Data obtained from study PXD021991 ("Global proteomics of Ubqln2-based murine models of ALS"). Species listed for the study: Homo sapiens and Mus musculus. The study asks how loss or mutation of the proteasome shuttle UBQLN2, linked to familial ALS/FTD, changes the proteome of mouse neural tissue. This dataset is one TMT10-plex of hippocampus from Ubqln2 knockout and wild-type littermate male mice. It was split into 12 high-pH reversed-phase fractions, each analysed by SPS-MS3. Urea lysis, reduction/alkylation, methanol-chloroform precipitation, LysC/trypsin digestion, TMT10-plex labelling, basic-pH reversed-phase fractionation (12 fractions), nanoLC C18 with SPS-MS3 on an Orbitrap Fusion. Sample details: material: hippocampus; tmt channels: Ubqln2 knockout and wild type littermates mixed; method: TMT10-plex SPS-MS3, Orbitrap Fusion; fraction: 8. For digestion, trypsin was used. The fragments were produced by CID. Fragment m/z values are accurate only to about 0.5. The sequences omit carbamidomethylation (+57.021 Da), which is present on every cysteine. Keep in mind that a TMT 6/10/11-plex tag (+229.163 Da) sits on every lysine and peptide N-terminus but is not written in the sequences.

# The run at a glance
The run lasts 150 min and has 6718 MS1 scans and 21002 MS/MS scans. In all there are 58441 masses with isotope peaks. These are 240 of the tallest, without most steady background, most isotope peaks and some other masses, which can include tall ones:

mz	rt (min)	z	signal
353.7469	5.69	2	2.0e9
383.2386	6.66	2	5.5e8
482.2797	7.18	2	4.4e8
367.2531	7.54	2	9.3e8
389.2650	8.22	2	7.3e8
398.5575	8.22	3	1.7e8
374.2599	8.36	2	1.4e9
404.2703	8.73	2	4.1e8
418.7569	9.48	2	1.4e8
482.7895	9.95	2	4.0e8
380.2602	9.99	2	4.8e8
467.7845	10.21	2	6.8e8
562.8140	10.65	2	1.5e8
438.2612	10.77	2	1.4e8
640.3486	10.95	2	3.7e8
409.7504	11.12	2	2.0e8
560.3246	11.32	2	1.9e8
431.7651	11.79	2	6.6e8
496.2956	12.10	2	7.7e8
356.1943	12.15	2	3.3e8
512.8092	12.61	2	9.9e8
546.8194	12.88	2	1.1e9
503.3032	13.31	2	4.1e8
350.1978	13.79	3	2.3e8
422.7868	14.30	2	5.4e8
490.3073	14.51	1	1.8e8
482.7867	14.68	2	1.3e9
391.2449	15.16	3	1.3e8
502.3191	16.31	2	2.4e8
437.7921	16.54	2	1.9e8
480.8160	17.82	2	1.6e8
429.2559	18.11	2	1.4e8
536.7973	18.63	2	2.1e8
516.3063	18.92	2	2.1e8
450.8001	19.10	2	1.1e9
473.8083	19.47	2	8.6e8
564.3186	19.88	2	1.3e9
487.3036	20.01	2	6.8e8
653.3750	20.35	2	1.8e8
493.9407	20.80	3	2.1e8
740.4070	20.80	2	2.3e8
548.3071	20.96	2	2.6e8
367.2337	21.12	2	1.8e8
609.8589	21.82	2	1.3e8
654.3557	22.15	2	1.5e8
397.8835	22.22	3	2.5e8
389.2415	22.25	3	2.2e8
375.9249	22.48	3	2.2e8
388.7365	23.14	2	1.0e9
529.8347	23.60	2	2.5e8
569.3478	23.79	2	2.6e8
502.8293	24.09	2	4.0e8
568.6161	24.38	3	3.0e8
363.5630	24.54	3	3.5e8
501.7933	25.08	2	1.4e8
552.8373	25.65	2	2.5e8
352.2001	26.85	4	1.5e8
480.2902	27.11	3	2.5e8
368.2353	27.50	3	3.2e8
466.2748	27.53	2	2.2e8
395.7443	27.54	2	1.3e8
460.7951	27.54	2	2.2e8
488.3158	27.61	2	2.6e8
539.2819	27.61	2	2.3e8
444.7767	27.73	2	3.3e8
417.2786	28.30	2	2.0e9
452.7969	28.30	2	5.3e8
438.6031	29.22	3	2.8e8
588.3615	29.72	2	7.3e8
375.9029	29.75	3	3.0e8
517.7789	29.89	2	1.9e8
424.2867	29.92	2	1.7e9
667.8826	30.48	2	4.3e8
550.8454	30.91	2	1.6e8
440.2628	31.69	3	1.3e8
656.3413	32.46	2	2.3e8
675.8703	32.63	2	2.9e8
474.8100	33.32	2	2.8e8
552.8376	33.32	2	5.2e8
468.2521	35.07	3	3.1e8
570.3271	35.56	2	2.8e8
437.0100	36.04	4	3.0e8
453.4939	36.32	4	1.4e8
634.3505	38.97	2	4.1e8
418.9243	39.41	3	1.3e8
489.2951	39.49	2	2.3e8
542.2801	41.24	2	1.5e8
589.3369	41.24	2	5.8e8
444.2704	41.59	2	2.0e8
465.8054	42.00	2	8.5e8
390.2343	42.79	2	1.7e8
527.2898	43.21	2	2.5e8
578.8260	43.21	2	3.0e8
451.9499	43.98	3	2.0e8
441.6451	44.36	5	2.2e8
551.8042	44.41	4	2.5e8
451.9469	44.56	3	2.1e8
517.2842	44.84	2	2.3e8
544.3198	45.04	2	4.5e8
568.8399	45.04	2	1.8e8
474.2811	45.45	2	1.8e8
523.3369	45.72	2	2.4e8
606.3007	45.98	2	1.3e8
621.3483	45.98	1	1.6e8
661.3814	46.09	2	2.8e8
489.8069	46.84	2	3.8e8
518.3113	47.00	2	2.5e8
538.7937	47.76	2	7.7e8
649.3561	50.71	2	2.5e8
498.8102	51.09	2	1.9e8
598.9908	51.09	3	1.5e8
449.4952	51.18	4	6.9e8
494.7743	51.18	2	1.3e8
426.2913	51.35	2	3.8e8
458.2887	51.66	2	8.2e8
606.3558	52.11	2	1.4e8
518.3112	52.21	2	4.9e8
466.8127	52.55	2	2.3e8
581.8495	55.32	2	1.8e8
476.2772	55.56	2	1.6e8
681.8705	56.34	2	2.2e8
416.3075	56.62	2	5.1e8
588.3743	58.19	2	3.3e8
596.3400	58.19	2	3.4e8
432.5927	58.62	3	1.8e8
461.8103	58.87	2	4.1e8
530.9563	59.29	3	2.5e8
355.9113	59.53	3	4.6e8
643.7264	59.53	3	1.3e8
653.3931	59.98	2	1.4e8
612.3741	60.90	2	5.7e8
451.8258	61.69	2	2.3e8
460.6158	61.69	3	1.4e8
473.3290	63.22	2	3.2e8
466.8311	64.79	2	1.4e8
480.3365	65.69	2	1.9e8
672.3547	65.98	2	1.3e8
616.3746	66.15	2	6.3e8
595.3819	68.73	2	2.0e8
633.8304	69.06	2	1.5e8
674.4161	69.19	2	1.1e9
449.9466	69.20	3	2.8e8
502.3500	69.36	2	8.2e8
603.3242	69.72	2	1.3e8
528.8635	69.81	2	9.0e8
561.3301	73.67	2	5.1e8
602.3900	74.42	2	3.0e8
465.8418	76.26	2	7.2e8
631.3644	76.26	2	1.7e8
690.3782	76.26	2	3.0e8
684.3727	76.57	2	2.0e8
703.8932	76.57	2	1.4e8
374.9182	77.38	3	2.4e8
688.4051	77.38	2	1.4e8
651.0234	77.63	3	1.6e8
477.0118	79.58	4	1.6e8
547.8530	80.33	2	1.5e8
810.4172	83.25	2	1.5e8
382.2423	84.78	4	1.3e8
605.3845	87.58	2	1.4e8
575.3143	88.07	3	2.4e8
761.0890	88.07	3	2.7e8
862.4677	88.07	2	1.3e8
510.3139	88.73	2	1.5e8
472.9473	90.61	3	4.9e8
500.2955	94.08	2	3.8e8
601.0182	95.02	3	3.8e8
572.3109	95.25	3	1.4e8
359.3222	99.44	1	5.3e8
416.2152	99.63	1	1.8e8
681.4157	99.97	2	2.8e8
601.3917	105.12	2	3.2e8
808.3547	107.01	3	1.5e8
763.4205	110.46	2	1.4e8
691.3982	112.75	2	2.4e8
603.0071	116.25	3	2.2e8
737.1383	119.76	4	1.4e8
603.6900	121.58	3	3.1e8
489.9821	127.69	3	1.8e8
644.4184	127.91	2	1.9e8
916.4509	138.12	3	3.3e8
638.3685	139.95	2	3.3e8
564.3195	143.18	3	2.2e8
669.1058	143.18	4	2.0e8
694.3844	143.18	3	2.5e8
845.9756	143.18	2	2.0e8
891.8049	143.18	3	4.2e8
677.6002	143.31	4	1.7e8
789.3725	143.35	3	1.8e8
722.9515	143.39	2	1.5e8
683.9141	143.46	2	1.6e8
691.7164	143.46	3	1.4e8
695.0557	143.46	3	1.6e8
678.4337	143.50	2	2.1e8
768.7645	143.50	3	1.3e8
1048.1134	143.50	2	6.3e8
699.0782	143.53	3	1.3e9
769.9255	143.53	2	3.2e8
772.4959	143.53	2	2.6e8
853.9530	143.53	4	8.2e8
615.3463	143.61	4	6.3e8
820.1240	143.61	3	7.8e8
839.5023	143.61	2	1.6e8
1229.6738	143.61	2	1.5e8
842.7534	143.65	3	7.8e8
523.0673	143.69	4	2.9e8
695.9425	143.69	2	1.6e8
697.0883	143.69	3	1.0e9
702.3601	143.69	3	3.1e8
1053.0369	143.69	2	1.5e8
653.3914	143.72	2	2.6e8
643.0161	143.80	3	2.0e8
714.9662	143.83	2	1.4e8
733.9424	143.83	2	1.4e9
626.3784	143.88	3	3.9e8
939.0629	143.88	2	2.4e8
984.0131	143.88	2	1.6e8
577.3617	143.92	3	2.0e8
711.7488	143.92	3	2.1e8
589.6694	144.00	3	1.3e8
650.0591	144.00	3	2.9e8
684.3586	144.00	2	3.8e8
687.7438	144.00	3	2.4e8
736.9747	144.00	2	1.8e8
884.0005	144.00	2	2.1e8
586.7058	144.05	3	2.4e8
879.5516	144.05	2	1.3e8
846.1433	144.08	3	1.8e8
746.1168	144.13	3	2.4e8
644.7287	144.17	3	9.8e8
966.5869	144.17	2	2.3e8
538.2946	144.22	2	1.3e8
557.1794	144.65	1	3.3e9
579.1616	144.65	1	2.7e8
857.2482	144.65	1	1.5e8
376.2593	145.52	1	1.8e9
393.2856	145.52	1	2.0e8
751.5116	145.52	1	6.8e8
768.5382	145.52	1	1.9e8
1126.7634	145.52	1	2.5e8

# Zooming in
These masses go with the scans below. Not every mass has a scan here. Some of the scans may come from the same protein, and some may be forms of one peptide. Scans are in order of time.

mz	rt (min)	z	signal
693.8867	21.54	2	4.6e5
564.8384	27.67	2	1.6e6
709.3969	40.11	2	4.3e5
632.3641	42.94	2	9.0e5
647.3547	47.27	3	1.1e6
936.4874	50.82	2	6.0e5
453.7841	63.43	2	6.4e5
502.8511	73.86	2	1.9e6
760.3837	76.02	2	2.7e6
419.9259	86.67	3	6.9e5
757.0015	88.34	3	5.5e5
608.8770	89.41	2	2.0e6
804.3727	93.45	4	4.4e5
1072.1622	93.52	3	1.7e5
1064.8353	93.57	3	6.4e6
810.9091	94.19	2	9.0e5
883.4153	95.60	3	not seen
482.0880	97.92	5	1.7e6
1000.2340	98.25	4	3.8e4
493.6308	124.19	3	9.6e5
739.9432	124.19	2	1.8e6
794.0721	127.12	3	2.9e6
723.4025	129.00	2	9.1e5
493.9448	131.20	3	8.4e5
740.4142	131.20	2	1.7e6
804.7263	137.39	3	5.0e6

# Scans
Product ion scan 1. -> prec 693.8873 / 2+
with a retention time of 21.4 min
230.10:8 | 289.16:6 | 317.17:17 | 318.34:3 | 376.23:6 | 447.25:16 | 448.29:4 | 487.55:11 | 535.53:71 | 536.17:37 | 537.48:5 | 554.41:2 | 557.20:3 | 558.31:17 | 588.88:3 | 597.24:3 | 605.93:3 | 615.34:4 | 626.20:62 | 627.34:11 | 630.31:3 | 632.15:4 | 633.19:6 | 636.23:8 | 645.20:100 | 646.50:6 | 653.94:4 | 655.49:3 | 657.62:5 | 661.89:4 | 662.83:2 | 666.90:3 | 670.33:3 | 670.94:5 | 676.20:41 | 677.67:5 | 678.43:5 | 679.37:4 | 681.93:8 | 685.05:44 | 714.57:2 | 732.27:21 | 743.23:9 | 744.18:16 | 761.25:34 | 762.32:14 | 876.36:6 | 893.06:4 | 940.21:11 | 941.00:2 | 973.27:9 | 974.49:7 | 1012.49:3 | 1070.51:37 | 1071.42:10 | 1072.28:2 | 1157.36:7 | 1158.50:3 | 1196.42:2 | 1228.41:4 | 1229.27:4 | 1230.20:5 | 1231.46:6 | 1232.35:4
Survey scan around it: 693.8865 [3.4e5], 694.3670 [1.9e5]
Proposed peptide: SPPDQGEAK, probability 99%
Source protein: TOX high mobility group box family member 2 (Tox2, A2A472)
Identified fragments: 289.16 is a1, 317.17 is b1, 376.23 is y1, 447.25 is y2, 448.29 is y2 13C, 487.55 is y7(2+), 535.53 is y8(2+), 558.31 is y3-H2O, 615.34 is y4-H2O, 626.20 is b4, 627.34 is b4 13C, 633.19 is y4, 685.05 is parent-H2O(2+), 743.23 is y5-H2O, 744.18 is y5-NH3, 761.25 is y5, 762.32 is y5 13C, 876.36 is y6, 940.21 is b7, 973.27 is y7, 1070.51 is y8, 1071.42 is y8 13C

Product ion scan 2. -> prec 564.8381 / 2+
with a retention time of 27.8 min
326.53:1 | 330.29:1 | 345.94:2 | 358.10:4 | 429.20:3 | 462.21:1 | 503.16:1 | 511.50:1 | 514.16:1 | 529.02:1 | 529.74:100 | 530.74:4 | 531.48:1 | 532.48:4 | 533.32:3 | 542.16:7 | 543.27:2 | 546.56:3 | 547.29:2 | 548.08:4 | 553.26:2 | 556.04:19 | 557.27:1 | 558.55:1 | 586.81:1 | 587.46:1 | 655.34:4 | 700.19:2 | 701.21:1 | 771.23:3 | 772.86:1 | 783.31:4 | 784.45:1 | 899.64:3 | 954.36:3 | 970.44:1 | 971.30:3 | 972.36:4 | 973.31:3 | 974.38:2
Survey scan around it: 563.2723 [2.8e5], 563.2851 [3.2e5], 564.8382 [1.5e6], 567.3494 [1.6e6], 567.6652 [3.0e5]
Proposed peptide: QAILQGNR, probability 85%
Source protein: Rhomboid-related protein 3 (Rhbdl3, P58873)
Identified fragments: 358.10 is b1, 429.20 is b2, 542.16 is b3, 543.27 is b3 13C, 655.34 is b4, 771.23 is y7, 783.31 is b5, 784.45 is b5 13C, 954.36 is b7

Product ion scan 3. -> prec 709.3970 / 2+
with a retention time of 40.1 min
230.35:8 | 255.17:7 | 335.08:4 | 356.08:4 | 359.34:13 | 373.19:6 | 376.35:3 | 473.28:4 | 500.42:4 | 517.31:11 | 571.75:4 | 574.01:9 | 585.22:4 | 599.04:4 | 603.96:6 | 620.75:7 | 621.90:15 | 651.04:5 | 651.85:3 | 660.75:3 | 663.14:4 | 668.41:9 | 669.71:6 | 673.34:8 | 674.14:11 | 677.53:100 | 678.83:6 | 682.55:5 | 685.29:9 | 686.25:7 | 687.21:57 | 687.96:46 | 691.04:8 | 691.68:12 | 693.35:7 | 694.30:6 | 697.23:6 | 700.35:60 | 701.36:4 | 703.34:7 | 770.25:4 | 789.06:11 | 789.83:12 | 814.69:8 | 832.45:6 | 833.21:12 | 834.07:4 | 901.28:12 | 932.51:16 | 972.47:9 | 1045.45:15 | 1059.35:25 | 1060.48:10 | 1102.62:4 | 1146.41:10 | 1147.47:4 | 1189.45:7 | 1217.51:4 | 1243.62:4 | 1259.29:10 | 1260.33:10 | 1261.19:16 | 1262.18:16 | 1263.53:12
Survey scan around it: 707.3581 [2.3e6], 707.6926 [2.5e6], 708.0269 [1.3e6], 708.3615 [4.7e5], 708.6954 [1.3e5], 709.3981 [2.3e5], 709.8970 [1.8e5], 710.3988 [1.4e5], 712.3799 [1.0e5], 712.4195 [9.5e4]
Proposed peptide: ESASTQVITPR, probability 99%
Source protein: Bromodomain PHD finger transcription factor (Bptf, A2A654)
Identified fragments: 255.17 is y2-NH3, 356.08 is y3-NH3, 359.34 is b1, 373.19 is y3, 517.31 is b3, 585.22 is y5, 687.21 is b5-H2O, 700.35 is parent-H2O(2+), 833.21 is b6, 834.07 is b6 13C, 901.28 is y8, 932.51 is b7, 972.47 is y9, 1045.45 is b8, 1059.35 is y10, 1060.48 is y10 13C, 1146.41 is b9, 1147.47 is b9 13C, 1243.62 is b10

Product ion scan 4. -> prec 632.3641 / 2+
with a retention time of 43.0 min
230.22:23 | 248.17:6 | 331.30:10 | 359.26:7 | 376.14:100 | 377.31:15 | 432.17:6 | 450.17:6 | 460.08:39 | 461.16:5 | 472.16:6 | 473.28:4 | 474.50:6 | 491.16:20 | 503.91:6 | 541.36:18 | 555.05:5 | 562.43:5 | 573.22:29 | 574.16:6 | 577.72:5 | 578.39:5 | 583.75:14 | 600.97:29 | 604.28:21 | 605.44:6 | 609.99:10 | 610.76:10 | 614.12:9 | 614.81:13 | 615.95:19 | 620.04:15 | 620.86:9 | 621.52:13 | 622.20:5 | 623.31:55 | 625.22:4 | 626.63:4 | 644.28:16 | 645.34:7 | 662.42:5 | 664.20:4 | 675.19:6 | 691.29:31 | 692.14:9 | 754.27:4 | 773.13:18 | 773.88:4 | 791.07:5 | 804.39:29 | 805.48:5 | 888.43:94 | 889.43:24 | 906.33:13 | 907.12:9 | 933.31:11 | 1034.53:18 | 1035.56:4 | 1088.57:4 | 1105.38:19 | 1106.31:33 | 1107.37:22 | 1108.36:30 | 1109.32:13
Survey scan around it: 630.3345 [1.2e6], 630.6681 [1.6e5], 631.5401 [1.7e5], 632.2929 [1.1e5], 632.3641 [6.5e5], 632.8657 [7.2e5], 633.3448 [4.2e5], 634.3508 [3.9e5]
Proposed peptide: TELAEDK, probability 99%
Source protein: Heat shock protein HSP 90-alpha (Hsp90aa1, P07901)
Identified fragments: 376.14 is y1, 377.31 is y1 13C, 432.17 is a2, 460.08 is b2, 461.16 is b2 13C, 491.16 is y2, 573.22 is b3, 574.16 is b3 13C, 623.31 is parent-H2O(2+), 644.28 is b4, 645.34 is b4 13C, 691.29 is y4, 692.14 is y4 13C, 804.39 is y5, 805.48 is y5 13C, 888.43 is b6, 889.43 is b6 13C, 933.31 is y6

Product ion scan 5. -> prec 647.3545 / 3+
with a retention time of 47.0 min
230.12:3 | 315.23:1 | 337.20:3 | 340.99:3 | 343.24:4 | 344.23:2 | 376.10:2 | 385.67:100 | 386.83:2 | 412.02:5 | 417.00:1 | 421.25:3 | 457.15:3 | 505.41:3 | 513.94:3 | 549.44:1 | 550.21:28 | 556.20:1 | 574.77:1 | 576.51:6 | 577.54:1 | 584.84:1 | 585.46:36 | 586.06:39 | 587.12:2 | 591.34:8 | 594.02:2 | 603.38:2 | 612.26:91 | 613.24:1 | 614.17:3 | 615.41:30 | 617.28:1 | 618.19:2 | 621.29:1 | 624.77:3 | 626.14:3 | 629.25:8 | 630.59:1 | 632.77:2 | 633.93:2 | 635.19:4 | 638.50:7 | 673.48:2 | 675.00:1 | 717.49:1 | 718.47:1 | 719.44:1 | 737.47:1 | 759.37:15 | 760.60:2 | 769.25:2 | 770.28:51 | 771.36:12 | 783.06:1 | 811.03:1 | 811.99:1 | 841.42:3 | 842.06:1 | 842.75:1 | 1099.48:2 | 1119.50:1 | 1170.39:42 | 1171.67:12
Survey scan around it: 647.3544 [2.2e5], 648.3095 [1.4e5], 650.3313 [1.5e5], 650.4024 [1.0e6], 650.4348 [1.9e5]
Proposed peptide: QSATAAPGDAAPPAEK, probability 99%
Source protein: Serine/threonine-protein phosphatase 1 regulatory subunit 10 (Ppp1r10, Q80W00)
Identified fragments: 337.20 is y4(2+), 376.10 is y1, 385.67 is y5(2+), 421.25 is y6(2+), 550.21 is b10(2+), 586.06 is b11(2+), 591.34 is y10(2+), 673.48 is y4, 759.37 is b6, 770.28 is y5, 771.36 is y5 13C, 841.42 is y6, 1099.48 is b10, 1170.39 is b11

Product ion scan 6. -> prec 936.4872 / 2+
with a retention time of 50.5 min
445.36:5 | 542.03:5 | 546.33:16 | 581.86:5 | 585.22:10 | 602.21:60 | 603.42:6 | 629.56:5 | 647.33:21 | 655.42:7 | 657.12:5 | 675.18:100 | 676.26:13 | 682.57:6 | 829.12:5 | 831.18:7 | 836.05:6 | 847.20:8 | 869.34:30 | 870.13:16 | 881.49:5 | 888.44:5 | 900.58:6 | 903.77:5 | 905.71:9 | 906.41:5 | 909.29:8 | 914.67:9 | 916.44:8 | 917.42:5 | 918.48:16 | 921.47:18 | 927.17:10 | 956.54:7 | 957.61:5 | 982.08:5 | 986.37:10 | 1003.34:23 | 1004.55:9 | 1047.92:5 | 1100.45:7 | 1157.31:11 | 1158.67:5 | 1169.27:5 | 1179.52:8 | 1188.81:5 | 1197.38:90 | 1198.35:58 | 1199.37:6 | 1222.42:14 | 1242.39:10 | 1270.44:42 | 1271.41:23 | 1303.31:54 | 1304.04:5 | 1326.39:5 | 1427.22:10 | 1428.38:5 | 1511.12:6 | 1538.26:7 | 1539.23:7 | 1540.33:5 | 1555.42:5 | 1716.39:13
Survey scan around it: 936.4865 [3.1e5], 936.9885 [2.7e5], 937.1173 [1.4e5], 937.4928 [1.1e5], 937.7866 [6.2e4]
Proposed peptide: SQTEPGSSPGIPSGVSR, probability 99%
Source protein: 3-phosphoinositide-dependent protein kinase 1 (Pdpk1, Q9Z2A0)
Identified fragments: 546.33 is b3, 585.22 is y6-NH3, 602.21 is y6, 647.33 is a4, 657.12 is b4-H2O, 675.18 is b4, 676.26 is b4 13C, 829.12 is b6, 869.34 is y9, 888.44 is a7, 916.44 is b7, 917.42 is b7 13C, 927.17 is parent-H2O(2+), 956.54 is y10, 957.61 is y10 13C, 986.37 is b8-NH3, 1003.34 is b8, 1157.31 is b10, 1179.52 is y13-H2O, 1197.38 is y13, 1198.35 is y13 13C, 1270.44 is b11, 1271.41 is b11 13C, 1326.39 is y14

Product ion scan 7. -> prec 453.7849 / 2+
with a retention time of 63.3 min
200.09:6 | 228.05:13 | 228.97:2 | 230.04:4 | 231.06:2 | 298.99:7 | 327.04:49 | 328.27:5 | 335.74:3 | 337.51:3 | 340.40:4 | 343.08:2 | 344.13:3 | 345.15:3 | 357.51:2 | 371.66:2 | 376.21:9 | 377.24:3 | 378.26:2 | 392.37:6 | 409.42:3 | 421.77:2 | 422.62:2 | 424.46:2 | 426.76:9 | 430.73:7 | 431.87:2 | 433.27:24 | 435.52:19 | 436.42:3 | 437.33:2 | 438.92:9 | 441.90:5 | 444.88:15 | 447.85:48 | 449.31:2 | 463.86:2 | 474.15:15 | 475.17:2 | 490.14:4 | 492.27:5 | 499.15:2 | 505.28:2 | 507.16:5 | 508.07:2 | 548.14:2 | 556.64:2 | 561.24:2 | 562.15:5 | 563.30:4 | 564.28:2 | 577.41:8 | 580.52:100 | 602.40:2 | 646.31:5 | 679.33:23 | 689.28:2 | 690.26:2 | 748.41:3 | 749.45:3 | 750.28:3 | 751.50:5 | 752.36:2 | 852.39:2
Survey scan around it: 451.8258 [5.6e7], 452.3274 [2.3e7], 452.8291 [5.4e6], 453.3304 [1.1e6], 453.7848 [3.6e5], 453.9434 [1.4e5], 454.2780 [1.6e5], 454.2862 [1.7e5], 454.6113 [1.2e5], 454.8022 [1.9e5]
Proposed peptide: unidentified

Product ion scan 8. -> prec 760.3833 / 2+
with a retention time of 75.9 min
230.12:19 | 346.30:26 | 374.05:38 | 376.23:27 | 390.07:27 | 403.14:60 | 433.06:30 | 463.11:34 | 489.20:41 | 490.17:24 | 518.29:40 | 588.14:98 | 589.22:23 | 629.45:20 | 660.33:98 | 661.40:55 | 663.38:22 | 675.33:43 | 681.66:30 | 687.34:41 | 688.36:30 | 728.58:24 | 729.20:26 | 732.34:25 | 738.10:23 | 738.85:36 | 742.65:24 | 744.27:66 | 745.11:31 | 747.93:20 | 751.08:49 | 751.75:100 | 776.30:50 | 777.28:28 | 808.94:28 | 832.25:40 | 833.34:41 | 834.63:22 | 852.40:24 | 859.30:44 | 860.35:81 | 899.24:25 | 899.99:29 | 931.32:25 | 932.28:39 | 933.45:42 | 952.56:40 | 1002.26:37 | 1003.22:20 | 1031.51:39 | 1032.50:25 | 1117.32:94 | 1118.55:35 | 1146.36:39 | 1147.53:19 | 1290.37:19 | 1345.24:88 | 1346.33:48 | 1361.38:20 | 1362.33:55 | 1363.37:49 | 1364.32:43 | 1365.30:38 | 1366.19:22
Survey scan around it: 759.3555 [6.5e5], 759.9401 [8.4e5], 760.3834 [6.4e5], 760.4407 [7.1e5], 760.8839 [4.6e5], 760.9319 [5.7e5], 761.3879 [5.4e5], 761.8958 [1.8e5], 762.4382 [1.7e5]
Proposed peptide: GSPGFTPEDLDR, probability 98%
Source protein: Breast cancer anti-estrogen resistance protein 1 (Bcar1, Q61140)
Identified fragments: 346.30 is a2, 374.05 is b2, 403.14 is y3, 518.29 is y4, 675.33 is b5, 744.27 is y6, 745.11 is y6 13C, 751.08 is parent-H2O(2+), 776.30 is b6, 777.28 is b6 13C, 1002.26 is b8, 1003.22 is b8 13C, 1117.32 is b9, 1146.36 is y10, 1147.53 is y10 13C

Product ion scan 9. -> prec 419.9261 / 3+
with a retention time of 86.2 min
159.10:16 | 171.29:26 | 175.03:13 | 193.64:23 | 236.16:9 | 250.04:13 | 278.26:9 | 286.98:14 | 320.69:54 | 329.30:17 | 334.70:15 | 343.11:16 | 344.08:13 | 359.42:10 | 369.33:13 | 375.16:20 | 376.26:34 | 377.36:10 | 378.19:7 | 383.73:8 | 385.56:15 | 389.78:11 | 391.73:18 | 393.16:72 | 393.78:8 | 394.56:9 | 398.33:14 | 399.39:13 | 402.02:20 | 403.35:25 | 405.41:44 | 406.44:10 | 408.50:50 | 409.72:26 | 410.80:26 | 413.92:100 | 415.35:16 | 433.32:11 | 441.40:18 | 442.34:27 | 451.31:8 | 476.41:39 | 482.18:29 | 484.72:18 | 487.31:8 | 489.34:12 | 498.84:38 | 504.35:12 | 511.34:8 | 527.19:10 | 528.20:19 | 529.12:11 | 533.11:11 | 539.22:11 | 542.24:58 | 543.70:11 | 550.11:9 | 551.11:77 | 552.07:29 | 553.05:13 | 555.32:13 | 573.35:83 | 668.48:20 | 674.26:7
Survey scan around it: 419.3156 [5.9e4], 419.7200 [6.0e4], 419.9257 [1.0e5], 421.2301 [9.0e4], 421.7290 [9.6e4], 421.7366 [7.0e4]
Proposed peptide: RLWPTLSR, probability 99%
Source protein: Myotubularin-related protein 5 (Sbf1, Q6ZPE2)
Identified fragments: 159.10 is imm(W), 175.03 is y1, 375.16 is y3, 391.73 is b4(2+), 413.92 is parent-H2O(3+), 442.34 is b5(2+), 476.41 is y4, 498.84 is b6(2+), 542.24 is b7(2+), 573.35 is y5

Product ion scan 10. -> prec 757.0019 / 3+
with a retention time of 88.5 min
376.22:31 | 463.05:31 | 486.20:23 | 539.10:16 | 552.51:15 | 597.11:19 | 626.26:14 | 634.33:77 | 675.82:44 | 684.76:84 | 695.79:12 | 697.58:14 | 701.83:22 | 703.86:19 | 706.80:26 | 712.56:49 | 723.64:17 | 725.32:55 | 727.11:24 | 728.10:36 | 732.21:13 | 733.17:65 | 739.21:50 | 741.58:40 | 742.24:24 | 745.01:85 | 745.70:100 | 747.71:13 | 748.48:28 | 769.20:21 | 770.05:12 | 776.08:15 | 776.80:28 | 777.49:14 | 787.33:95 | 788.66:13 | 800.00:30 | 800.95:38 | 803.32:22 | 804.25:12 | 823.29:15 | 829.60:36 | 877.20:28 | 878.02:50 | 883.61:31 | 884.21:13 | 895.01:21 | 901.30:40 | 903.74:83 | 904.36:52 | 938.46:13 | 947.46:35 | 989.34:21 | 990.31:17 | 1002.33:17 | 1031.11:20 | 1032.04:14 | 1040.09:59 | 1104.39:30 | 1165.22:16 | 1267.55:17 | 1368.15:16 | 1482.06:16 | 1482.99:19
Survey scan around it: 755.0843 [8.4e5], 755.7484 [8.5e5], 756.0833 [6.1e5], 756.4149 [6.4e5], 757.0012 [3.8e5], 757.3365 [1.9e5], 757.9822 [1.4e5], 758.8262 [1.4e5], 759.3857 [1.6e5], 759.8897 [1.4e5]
Proposed peptide: NDQDTWDYTNPNLSGQGD, probability 99%
Source protein: Heterogeneous nuclear ribonucleoprotein L (Hnrnpl, Q8R081)
Identified fragments: 376.22 is y4, 463.05 is y5, 675.82 is b9-H2O(2+), 684.76 is b9(2+), 741.58 is b10(2+), 769.20 is y8-H2O, 770.05 is y8-H2O 13C, 787.33 is y8, 803.32 is b5, 804.25 is b5 13C, 895.01 is b13-H2O(2+), 901.30 is y9, 903.74 is b13(2+), 938.46 is b14-H2O(2+), 947.46 is b14(2+), 989.34 is b6, 1002.33 is y10, 1031.11 is b16-H2O(2+), 1040.09 is b16(2+), 1104.39 is b7, 1267.55 is b8

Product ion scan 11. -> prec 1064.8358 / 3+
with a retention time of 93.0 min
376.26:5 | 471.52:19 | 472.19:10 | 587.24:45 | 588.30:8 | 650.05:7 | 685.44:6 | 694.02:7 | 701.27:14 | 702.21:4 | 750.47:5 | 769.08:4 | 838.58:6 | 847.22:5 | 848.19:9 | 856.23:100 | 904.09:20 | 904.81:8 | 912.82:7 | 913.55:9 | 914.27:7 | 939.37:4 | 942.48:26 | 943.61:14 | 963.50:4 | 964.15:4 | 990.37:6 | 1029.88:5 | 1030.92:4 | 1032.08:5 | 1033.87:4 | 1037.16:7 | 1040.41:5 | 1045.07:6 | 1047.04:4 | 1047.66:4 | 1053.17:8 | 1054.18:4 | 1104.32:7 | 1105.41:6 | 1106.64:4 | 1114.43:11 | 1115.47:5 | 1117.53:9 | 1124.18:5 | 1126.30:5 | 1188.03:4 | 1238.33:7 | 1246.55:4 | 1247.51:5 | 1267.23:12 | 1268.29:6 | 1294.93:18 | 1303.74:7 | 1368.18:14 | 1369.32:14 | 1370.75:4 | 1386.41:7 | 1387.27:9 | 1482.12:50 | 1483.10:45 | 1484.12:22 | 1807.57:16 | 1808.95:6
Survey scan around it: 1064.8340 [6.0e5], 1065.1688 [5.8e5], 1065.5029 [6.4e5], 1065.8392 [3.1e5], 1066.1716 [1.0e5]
Relative to scan 10, this peptide measures about 923.50 Da heavier. The peaks in common include that scan's b7 and b8. Moved by the same mass: scan 10's y5 to 1386.41 (y12 here).
Proposed peptide: NDQDTWDYTNPNLSGQGDPGSNPNK, probability 99%
Source protein: Heterogeneous nuclear ribonucleoprotein L (Hnrnpl, Q8R081)
Identified fragments: 376.26 is y1, 471.52 is y7(2+), 587.24 is y3 or b3, 694.02 is y12(2+), 701.27 is y4, 750.47 is y13(2+), 856.23 is y15(2+), 904.09 is b13(2+) or y16-H2O(2+), 912.82 is y16(2+), 942.48 is y7, 943.61 is y7 13C, 963.50 is y17(2+), 1045.07 is y18(2+), 1104.32 is b7, 1105.41 is b7 13C, 1114.43 is y9, 1115.47 is y9 13C, 1267.23 is b8, 1268.29 is b8 13C, 1386.41 is y12

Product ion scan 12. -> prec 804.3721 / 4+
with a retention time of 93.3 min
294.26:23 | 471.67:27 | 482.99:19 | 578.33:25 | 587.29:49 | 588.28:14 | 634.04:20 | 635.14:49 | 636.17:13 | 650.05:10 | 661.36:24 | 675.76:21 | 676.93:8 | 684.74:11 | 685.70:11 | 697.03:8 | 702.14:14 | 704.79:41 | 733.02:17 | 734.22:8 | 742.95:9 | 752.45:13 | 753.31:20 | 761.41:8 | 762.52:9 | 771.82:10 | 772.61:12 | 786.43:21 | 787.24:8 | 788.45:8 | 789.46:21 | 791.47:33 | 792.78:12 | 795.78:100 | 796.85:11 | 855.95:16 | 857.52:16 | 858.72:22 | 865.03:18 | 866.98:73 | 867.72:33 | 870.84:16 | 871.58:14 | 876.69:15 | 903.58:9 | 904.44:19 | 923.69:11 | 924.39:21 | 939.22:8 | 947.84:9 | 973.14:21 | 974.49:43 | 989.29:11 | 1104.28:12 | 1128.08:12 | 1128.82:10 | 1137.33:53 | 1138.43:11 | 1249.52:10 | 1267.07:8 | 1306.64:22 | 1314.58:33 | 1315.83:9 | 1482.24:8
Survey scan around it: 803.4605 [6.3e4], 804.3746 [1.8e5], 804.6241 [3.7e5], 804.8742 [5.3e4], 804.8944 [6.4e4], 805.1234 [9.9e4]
Against scan 11, this peptide measures about 21.97 Da heavier. Shifted by that mass, divided by the ion's charge: scan 11's y12(2+) to 704.79, y13(2+) to 761.41, y15(2+) to 866.98, y17(2+) to 974.49.
Proposed peptide: NDQDTWDYTNPNLSGQGDPGSNPNK plus a sodium ion in place of a proton (+21.982 Da), site not determined, probability 90%
Source protein: Heterogeneous nuclear ribonucleoprotein L (Hnrnpl, Q8R081)
Identified fragments: 294.26 is y3(2+) or b3(2+), 587.29 is y3 or b3, 661.36 is y11(2+), 702.14 is b4, 704.79 is y12(2+), 761.41 is y13(2+), 786.43 is b5-NH3, 787.24 is b5-NH3 13C, 788.45 is y5, 866.98 is y15(2+), 924.39 is y16(2+) or y7-H2O, 947.84 is b14(2+), 974.49 is y17(2+), 989.29 is b6, 1128.08 is b18-H2O(2+), 1137.33 is b18(2+), 1249.52 is b8-H2O, 1314.58 is y22(2+) or b22(2+)

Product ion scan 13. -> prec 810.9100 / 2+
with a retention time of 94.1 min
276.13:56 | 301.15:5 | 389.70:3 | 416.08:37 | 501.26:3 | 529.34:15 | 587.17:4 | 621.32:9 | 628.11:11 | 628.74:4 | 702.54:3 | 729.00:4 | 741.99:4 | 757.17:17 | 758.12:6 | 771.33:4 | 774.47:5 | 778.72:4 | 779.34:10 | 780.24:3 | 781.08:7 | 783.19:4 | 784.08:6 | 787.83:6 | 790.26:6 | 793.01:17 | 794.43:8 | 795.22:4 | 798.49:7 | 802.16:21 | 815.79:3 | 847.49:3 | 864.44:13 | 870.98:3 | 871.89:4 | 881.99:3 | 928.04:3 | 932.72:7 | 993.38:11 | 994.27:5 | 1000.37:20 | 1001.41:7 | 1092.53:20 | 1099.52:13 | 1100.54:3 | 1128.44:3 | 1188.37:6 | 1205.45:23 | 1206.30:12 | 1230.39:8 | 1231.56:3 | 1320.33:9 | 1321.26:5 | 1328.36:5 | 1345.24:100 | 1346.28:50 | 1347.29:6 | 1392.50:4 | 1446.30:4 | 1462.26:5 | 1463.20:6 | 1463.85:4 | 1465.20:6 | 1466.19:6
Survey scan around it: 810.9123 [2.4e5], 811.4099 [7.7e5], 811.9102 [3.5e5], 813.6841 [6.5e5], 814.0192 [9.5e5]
Proposed peptide: ADIVENQ(+0.98)VMDTR, probability 95%; ADIVEN(+0.98)QVMDTR, probability 5%
These differ only in where the modification sits.
Source protein: Glutathione S-transferase Mu 1 (Gstm1, P10649)
Identified fragments (first sequence): 276.13 is y2, 301.15 is b1, 416.08 is b2, 501.26 is a3, 529.34 is b3, 621.32 is y5, 628.11 is b4, 757.17 is b5, 758.12 is b5 13C, 864.44 is y7, 993.38 is y8, 994.27 is y8 13C, 1000.37 is b7, 1001.41 is b7 13C, 1092.53 is y9, 1099.52 is b8, 1100.54 is b8 13C, 1188.37 is y10-NH3, 1205.45 is y10, 1206.30 is y10 13C, 1230.39 is b9, 1231.56 is b9 13C, 1320.33 is y11, 1321.26 is y11 13C, 1328.36 is b10-NH3, 1345.24 is b10, 1346.28 is b10 13C

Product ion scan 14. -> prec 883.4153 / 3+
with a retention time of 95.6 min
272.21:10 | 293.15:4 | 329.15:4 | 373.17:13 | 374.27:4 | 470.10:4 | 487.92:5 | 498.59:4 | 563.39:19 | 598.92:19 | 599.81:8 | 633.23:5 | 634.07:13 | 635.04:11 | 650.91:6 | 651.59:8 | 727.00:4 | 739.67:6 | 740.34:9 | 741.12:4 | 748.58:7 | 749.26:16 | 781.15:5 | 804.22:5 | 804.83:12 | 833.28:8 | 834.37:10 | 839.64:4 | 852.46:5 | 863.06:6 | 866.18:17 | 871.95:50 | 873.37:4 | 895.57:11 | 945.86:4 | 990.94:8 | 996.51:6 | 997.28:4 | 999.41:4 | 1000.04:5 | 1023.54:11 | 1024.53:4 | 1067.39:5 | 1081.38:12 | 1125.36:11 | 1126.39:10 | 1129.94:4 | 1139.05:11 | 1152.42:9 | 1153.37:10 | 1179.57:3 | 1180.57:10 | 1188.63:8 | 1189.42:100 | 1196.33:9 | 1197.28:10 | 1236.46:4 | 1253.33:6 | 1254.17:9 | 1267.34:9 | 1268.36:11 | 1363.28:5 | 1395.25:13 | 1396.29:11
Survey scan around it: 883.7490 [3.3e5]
Proposed peptide: VGQGYVYEAAQTEQDEYDTPR, probability 99%
Source protein: Breast cancer anti-estrogen resistance protein 1 (Bcar1, Q61140)
Identified fragments: 272.21 is y2, 329.15 is b1, 373.17 is y3, 374.27 is y3 13C, 563.39 is b8(2+), 598.92 is b9(2+), 633.23 is y5-H2O, 727.00 is y12(2+), 749.26 is b12(2+), 833.28 is b6, 895.57 is y7, 996.51 is b7, 999.41 is b16(2+), 1023.54 is y8, 1024.53 is y8 13C, 1081.38 is b17(2+), 1125.36 is b8, 1126.39 is b8 13C, 1152.42 is y9, 1179.57 is b9-NH3, 1189.42 is b19(2+), 1236.46 is y10-NH3, 1253.33 is y10

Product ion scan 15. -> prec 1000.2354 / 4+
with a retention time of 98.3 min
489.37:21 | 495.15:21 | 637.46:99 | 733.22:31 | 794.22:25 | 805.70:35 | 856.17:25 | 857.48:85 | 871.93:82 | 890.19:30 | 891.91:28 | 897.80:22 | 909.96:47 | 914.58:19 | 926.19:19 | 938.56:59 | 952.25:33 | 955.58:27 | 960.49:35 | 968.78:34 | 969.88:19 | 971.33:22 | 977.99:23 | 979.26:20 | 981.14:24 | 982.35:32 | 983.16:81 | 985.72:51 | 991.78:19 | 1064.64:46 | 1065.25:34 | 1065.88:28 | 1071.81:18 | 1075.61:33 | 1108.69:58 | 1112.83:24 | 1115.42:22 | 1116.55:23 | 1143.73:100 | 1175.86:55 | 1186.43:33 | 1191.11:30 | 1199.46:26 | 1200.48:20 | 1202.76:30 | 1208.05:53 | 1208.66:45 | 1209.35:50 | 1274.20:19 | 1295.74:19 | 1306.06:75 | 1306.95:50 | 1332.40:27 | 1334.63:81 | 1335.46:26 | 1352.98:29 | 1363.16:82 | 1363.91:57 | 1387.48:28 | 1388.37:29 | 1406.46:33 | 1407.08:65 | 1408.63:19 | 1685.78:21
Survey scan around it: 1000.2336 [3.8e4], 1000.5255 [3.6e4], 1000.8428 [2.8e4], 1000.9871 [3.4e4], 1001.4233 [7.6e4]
Proposed peptide: GLESVAAGGSQSGGPVEASGPAEAGSCDPDHSAEATVK, probability 90%
Source protein: POU domain protein (Pou6f1, Q6X2S0)
Identified fragments: 857.48 is b7, 890.19 is y25(3+), 914.58 is b8, 955.58 is b20-H2O(2+), 971.33 is b9, 981.14 is y28(3+), 1064.64 is y19(2+), 1071.81 is y32(3+) or y8, 1143.73 is y21(2+), 1186.43 is y9 or b11, 1208.05 is y22(2+), 1306.06 is y24(2+), 1334.63 is y25(2+), 1363.16 is y26(2+), 1387.48 is b14, 1388.37 is b14 13C, 1406.46 is y27(2+) or b29(2+), 1685.78 is y14-NH3

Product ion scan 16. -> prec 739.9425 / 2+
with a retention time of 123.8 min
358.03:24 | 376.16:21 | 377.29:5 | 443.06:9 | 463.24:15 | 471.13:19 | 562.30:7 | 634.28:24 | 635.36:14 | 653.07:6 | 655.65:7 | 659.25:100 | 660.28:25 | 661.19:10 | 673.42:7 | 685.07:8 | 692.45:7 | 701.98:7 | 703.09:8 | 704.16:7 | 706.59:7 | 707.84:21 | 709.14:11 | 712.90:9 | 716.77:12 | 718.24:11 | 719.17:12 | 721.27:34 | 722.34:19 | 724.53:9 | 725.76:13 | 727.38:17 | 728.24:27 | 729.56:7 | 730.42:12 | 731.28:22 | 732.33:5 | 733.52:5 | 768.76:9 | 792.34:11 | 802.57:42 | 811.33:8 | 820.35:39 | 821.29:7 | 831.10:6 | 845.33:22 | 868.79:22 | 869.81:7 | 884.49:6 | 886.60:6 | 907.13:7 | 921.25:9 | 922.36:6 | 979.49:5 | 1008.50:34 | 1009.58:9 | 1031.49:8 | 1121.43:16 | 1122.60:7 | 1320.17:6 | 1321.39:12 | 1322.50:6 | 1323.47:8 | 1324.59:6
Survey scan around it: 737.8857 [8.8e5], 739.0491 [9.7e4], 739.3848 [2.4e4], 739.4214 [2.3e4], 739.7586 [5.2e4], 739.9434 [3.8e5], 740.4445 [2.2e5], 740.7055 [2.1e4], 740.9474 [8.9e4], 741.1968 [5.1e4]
Proposed peptide: QIYSVPWK, probability 99%
Source protein: Cystatin-C (Cst3, P21460)
Identified fragments: 358.03 is b1, 376.16 is y1, 377.29 is y1 13C, 443.06 is a2, 471.13 is b2, 562.30 is y2, 634.28 is b3, 659.25 is y3, 660.28 is y3 13C, 721.27 is b4, 722.34 is b4 13C, 792.34 is a5, 820.35 is b5, 821.29 is b5 13C, 845.33 is y5, 1008.50 is y6, 1009.58 is y6 13C, 1121.43 is y7, 1122.60 is y7 13C

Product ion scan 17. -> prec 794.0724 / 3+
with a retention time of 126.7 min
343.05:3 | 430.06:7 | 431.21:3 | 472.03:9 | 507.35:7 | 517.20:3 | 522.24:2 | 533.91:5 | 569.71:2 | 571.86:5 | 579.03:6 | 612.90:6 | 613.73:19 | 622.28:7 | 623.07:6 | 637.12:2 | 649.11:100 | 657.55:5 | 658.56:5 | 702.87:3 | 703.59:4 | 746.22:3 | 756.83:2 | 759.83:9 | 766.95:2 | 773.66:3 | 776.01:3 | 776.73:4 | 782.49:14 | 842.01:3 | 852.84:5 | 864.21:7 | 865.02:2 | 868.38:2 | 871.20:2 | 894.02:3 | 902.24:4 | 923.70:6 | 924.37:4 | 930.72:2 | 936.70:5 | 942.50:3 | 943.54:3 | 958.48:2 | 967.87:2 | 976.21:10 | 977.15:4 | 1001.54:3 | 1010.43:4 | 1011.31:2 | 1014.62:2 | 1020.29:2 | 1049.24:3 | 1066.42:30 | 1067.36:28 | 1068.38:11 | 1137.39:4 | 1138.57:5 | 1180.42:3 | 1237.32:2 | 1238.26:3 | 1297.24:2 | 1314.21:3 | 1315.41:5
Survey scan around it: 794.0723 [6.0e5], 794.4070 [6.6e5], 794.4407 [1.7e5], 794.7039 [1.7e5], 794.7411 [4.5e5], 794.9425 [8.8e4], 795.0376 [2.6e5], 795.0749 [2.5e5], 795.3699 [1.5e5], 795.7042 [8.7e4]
Proposed peptide: WEIAAAAAETAPTSTYSSPAR, probability 99%
Source protein: a variant or close relative of Heat shock 70 kDa protein 12A (Hspa12a, Q8K0U4)
Identified fragments: 343.05 is y3, 430.06 is y4, 472.03 is b7(2+), 533.91 is y10(2+), 613.73 is b10-H2O(2+) or b10-NH3(2+), 622.28 is b10(2+), 649.11 is b11-H2O(2+), 782.49 is b5-H2O or y16-NH3(2+), 868.38 is y8, 942.50 is b7, 976.21 is b17(2+), 1066.42 is y10, 1137.39 is y11

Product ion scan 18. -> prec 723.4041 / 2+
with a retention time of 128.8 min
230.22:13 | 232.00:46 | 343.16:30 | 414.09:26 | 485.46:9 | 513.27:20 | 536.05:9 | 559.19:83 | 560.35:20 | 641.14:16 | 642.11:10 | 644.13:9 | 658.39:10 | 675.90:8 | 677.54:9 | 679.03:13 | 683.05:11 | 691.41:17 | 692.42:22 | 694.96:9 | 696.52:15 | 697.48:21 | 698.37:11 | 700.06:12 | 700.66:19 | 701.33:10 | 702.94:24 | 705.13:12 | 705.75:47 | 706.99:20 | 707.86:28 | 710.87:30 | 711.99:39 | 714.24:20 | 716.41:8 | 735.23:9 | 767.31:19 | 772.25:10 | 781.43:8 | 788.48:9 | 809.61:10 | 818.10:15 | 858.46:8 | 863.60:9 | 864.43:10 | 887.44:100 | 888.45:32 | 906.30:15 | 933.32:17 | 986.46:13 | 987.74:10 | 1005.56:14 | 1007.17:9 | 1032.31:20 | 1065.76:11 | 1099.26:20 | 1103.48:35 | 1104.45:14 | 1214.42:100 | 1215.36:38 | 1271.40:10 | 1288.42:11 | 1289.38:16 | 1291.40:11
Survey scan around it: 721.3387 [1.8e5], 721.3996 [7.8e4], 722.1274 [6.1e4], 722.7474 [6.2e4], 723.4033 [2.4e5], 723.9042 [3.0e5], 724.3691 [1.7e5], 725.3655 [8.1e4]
Proposed peptide: LAVQMDVLDGR, probability 99%
Source protein: Tetratricopeptide repeat protein 5 (Ttc5, Q99LG4)
Identified fragments: 232.00 is y2, 343.16 is b1, 414.09 is b2, 513.27 is b3, 559.19 is y5, 560.35 is y5 13C, 641.14 is b4, 714.24 is parent-H2O(2+), 772.25 is b5, 887.44 is b6, 888.45 is b6 13C, 933.32 is y8, 986.46 is b7, 1032.31 is y9, 1103.48 is y10, 1104.45 is y10 13C, 1214.42 is b9, 1215.36 is b9 13C, 1271.40 is b10

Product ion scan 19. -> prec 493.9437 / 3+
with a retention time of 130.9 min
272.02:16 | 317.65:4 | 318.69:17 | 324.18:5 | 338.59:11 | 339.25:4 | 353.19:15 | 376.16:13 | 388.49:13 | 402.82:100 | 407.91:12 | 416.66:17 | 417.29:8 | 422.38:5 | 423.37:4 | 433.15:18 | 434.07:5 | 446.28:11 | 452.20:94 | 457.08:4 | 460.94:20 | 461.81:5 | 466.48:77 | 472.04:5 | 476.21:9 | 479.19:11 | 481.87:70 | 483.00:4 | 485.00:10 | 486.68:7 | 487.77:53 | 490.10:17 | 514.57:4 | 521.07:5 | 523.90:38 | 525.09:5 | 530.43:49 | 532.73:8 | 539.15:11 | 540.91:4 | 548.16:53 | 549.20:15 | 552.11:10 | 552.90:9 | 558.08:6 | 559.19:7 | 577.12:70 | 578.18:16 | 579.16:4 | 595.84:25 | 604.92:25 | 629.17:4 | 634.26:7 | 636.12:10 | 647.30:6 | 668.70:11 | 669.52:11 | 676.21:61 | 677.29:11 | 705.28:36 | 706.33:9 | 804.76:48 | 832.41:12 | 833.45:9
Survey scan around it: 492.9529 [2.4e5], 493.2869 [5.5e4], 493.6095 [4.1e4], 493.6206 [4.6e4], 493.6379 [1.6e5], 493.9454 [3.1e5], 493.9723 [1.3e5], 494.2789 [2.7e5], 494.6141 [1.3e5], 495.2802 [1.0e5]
Proposed peptide: YLQAVVSSMPR, probability 99%
Source protein: Myotubularin-related protein 5 (Sbf1, Q6ZPE2)
Identified fragments: 272.02 is y2, 338.59 is y6(2+), 402.82 is b5(2+), 452.20 is b6(2+), 472.04 is y4-H2O, 486.68 is b7-H2O(2+), 490.10 is y4, 530.43 is b8-H2O(2+), 539.15 is b8(2+), 559.19 is y5-H2O, 577.12 is y5, 578.18 is y5 13C, 595.84 is b9-H2O(2+), 604.92 is b9(2+), 634.26 is b3, 676.21 is y6, 677.29 is y6 13C, 705.28 is b4, 706.33 is b4 13C

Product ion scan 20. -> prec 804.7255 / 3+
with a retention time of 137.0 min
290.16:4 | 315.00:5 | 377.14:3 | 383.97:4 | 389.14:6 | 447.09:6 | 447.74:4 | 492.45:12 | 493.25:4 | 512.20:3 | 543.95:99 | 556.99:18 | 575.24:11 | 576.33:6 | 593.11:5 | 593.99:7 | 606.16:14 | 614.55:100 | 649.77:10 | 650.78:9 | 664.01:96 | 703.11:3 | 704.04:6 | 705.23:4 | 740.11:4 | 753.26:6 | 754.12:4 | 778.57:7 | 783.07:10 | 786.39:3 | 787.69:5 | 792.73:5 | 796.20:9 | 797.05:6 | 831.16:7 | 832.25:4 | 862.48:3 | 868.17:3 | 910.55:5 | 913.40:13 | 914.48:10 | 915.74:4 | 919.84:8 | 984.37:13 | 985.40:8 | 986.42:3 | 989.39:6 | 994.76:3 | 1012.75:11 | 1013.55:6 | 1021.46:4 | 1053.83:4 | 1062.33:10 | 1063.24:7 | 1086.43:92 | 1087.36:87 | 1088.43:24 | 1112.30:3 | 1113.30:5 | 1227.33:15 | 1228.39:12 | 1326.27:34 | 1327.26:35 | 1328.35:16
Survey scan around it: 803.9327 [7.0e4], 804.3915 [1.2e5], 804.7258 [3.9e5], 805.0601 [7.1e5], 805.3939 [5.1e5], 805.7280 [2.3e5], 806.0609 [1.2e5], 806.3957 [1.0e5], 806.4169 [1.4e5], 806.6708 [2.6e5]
Proposed peptide: VYNFCAQDVPSAQQWVDR, probability 99%
Source protein: Myotubularin-related protein 5 (Sbf1, Q6ZPE2)
Identified fragments: 290.16 is y2, 389.14 is y3, 492.45 is b2 or b6(2+), 543.95 is y9(2+), 556.99 is b7(2+) or y4-H2O, 575.24 is y4, 606.16 is b3, 664.01 is b9(2+), 753.26 is b4, 913.40 is b5, 914.48 is b5 13C, 919.84 is b14(2+), 984.37 is b6, 985.40 is b6 13C, 989.39 is y8, 1012.75 is b15(2+), 1062.33 is b16(2+), 1086.43 is y9, 1112.30 is b7, 1227.33 is b8, 1228.39 is b8 13C, 1326.27 is b9

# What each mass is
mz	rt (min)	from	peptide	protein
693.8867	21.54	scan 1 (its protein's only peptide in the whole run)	SPPDQGEAK	Tox2 (rests on one peptide)
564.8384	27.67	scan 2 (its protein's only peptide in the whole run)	QAILQGNR	Rhbdl3 (rests on one peptide)
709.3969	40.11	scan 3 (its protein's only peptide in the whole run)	ESASTQVITPR	Bptf (rests on one peptide)
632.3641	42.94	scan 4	TELAEDK	Hsp90aa1
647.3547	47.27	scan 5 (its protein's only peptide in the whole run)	QSATAAPGDAAPPAEK	Ppp1r10 (rests on one peptide)
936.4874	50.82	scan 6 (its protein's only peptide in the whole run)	SQTEPGSSPGIPSGVSR	Pdpk1 (rests on one peptide)
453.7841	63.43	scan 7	no label	-
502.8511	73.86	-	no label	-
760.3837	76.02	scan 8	GSPGFTPEDLDR	Bcar1
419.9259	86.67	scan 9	RLWPTLSR	Sbf1
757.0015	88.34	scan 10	NDQDTWDYTNPNLSGQGD	Hnrnpl
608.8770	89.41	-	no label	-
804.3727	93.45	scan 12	NDQDTWDYTNPNLSGQGDPGSNPNK and a sodium ion in place of a proton (+21.982 Da), position not fixed by the fragments	Hnrnpl
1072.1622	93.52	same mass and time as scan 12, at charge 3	NDQDTWDYTNPNLSGQGDPGSNPNK plus a sodium ion in place of a proton (+21.982 Da), site not determined	Hnrnpl
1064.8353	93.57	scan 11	NDQDTWDYTNPNLSGQGDPGSNPNK	Hnrnpl
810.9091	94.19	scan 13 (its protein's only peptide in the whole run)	ADIVENQ(+0.98)VMDTR (site uncertain)	Gstm1 (rests on one peptide)
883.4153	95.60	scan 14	VGQGYVYEAAQTEQDEYDTPR	Bcar1
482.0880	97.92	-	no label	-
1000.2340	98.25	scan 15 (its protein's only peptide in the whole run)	GLESVAAGGSQSGGPVEASGPAEAGSCDPDHSAEATVK	Pou6f1 (rests on one peptide)
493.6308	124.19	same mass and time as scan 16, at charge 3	QIYSVPWK	Cst3
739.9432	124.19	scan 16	QIYSVPWK	Cst3
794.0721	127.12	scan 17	WEIAAAAAETAPTSTYSSPAR	a variant or close relative of Hspa12a
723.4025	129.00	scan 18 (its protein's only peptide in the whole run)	LAVQMDVLDGR	Ttc5 (rests on one peptide)
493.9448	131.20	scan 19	YLQAVVSSMPR	Sbf1
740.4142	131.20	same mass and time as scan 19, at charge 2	YLQAVVSSMPR	Sbf1
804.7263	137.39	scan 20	VYNFCAQDVPSAQQWVDR	Sbf1

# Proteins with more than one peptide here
- Scans 8 and 14: 2 peptides of Breast cancer anti-estrogen resistance protein 1 (Bcar1, Q61140). These scans cover residues 222-242 and 571-582 of its 874 residues.
- Scans 9, 19 and 20: 3 peptides of Myotubularin-related protein 5 (Sbf1, Q6ZPE2). These scans cover residues 732-739, 1244-1254 and 1842-1859 of its 1867 residues.
- Scans 10, 11 and 12: 2 peptides of Heterogeneous nuclear ribonucleoprotein L (Hnrnpl, Q8R081). These scans cover residues 275-299 of its 586 residues.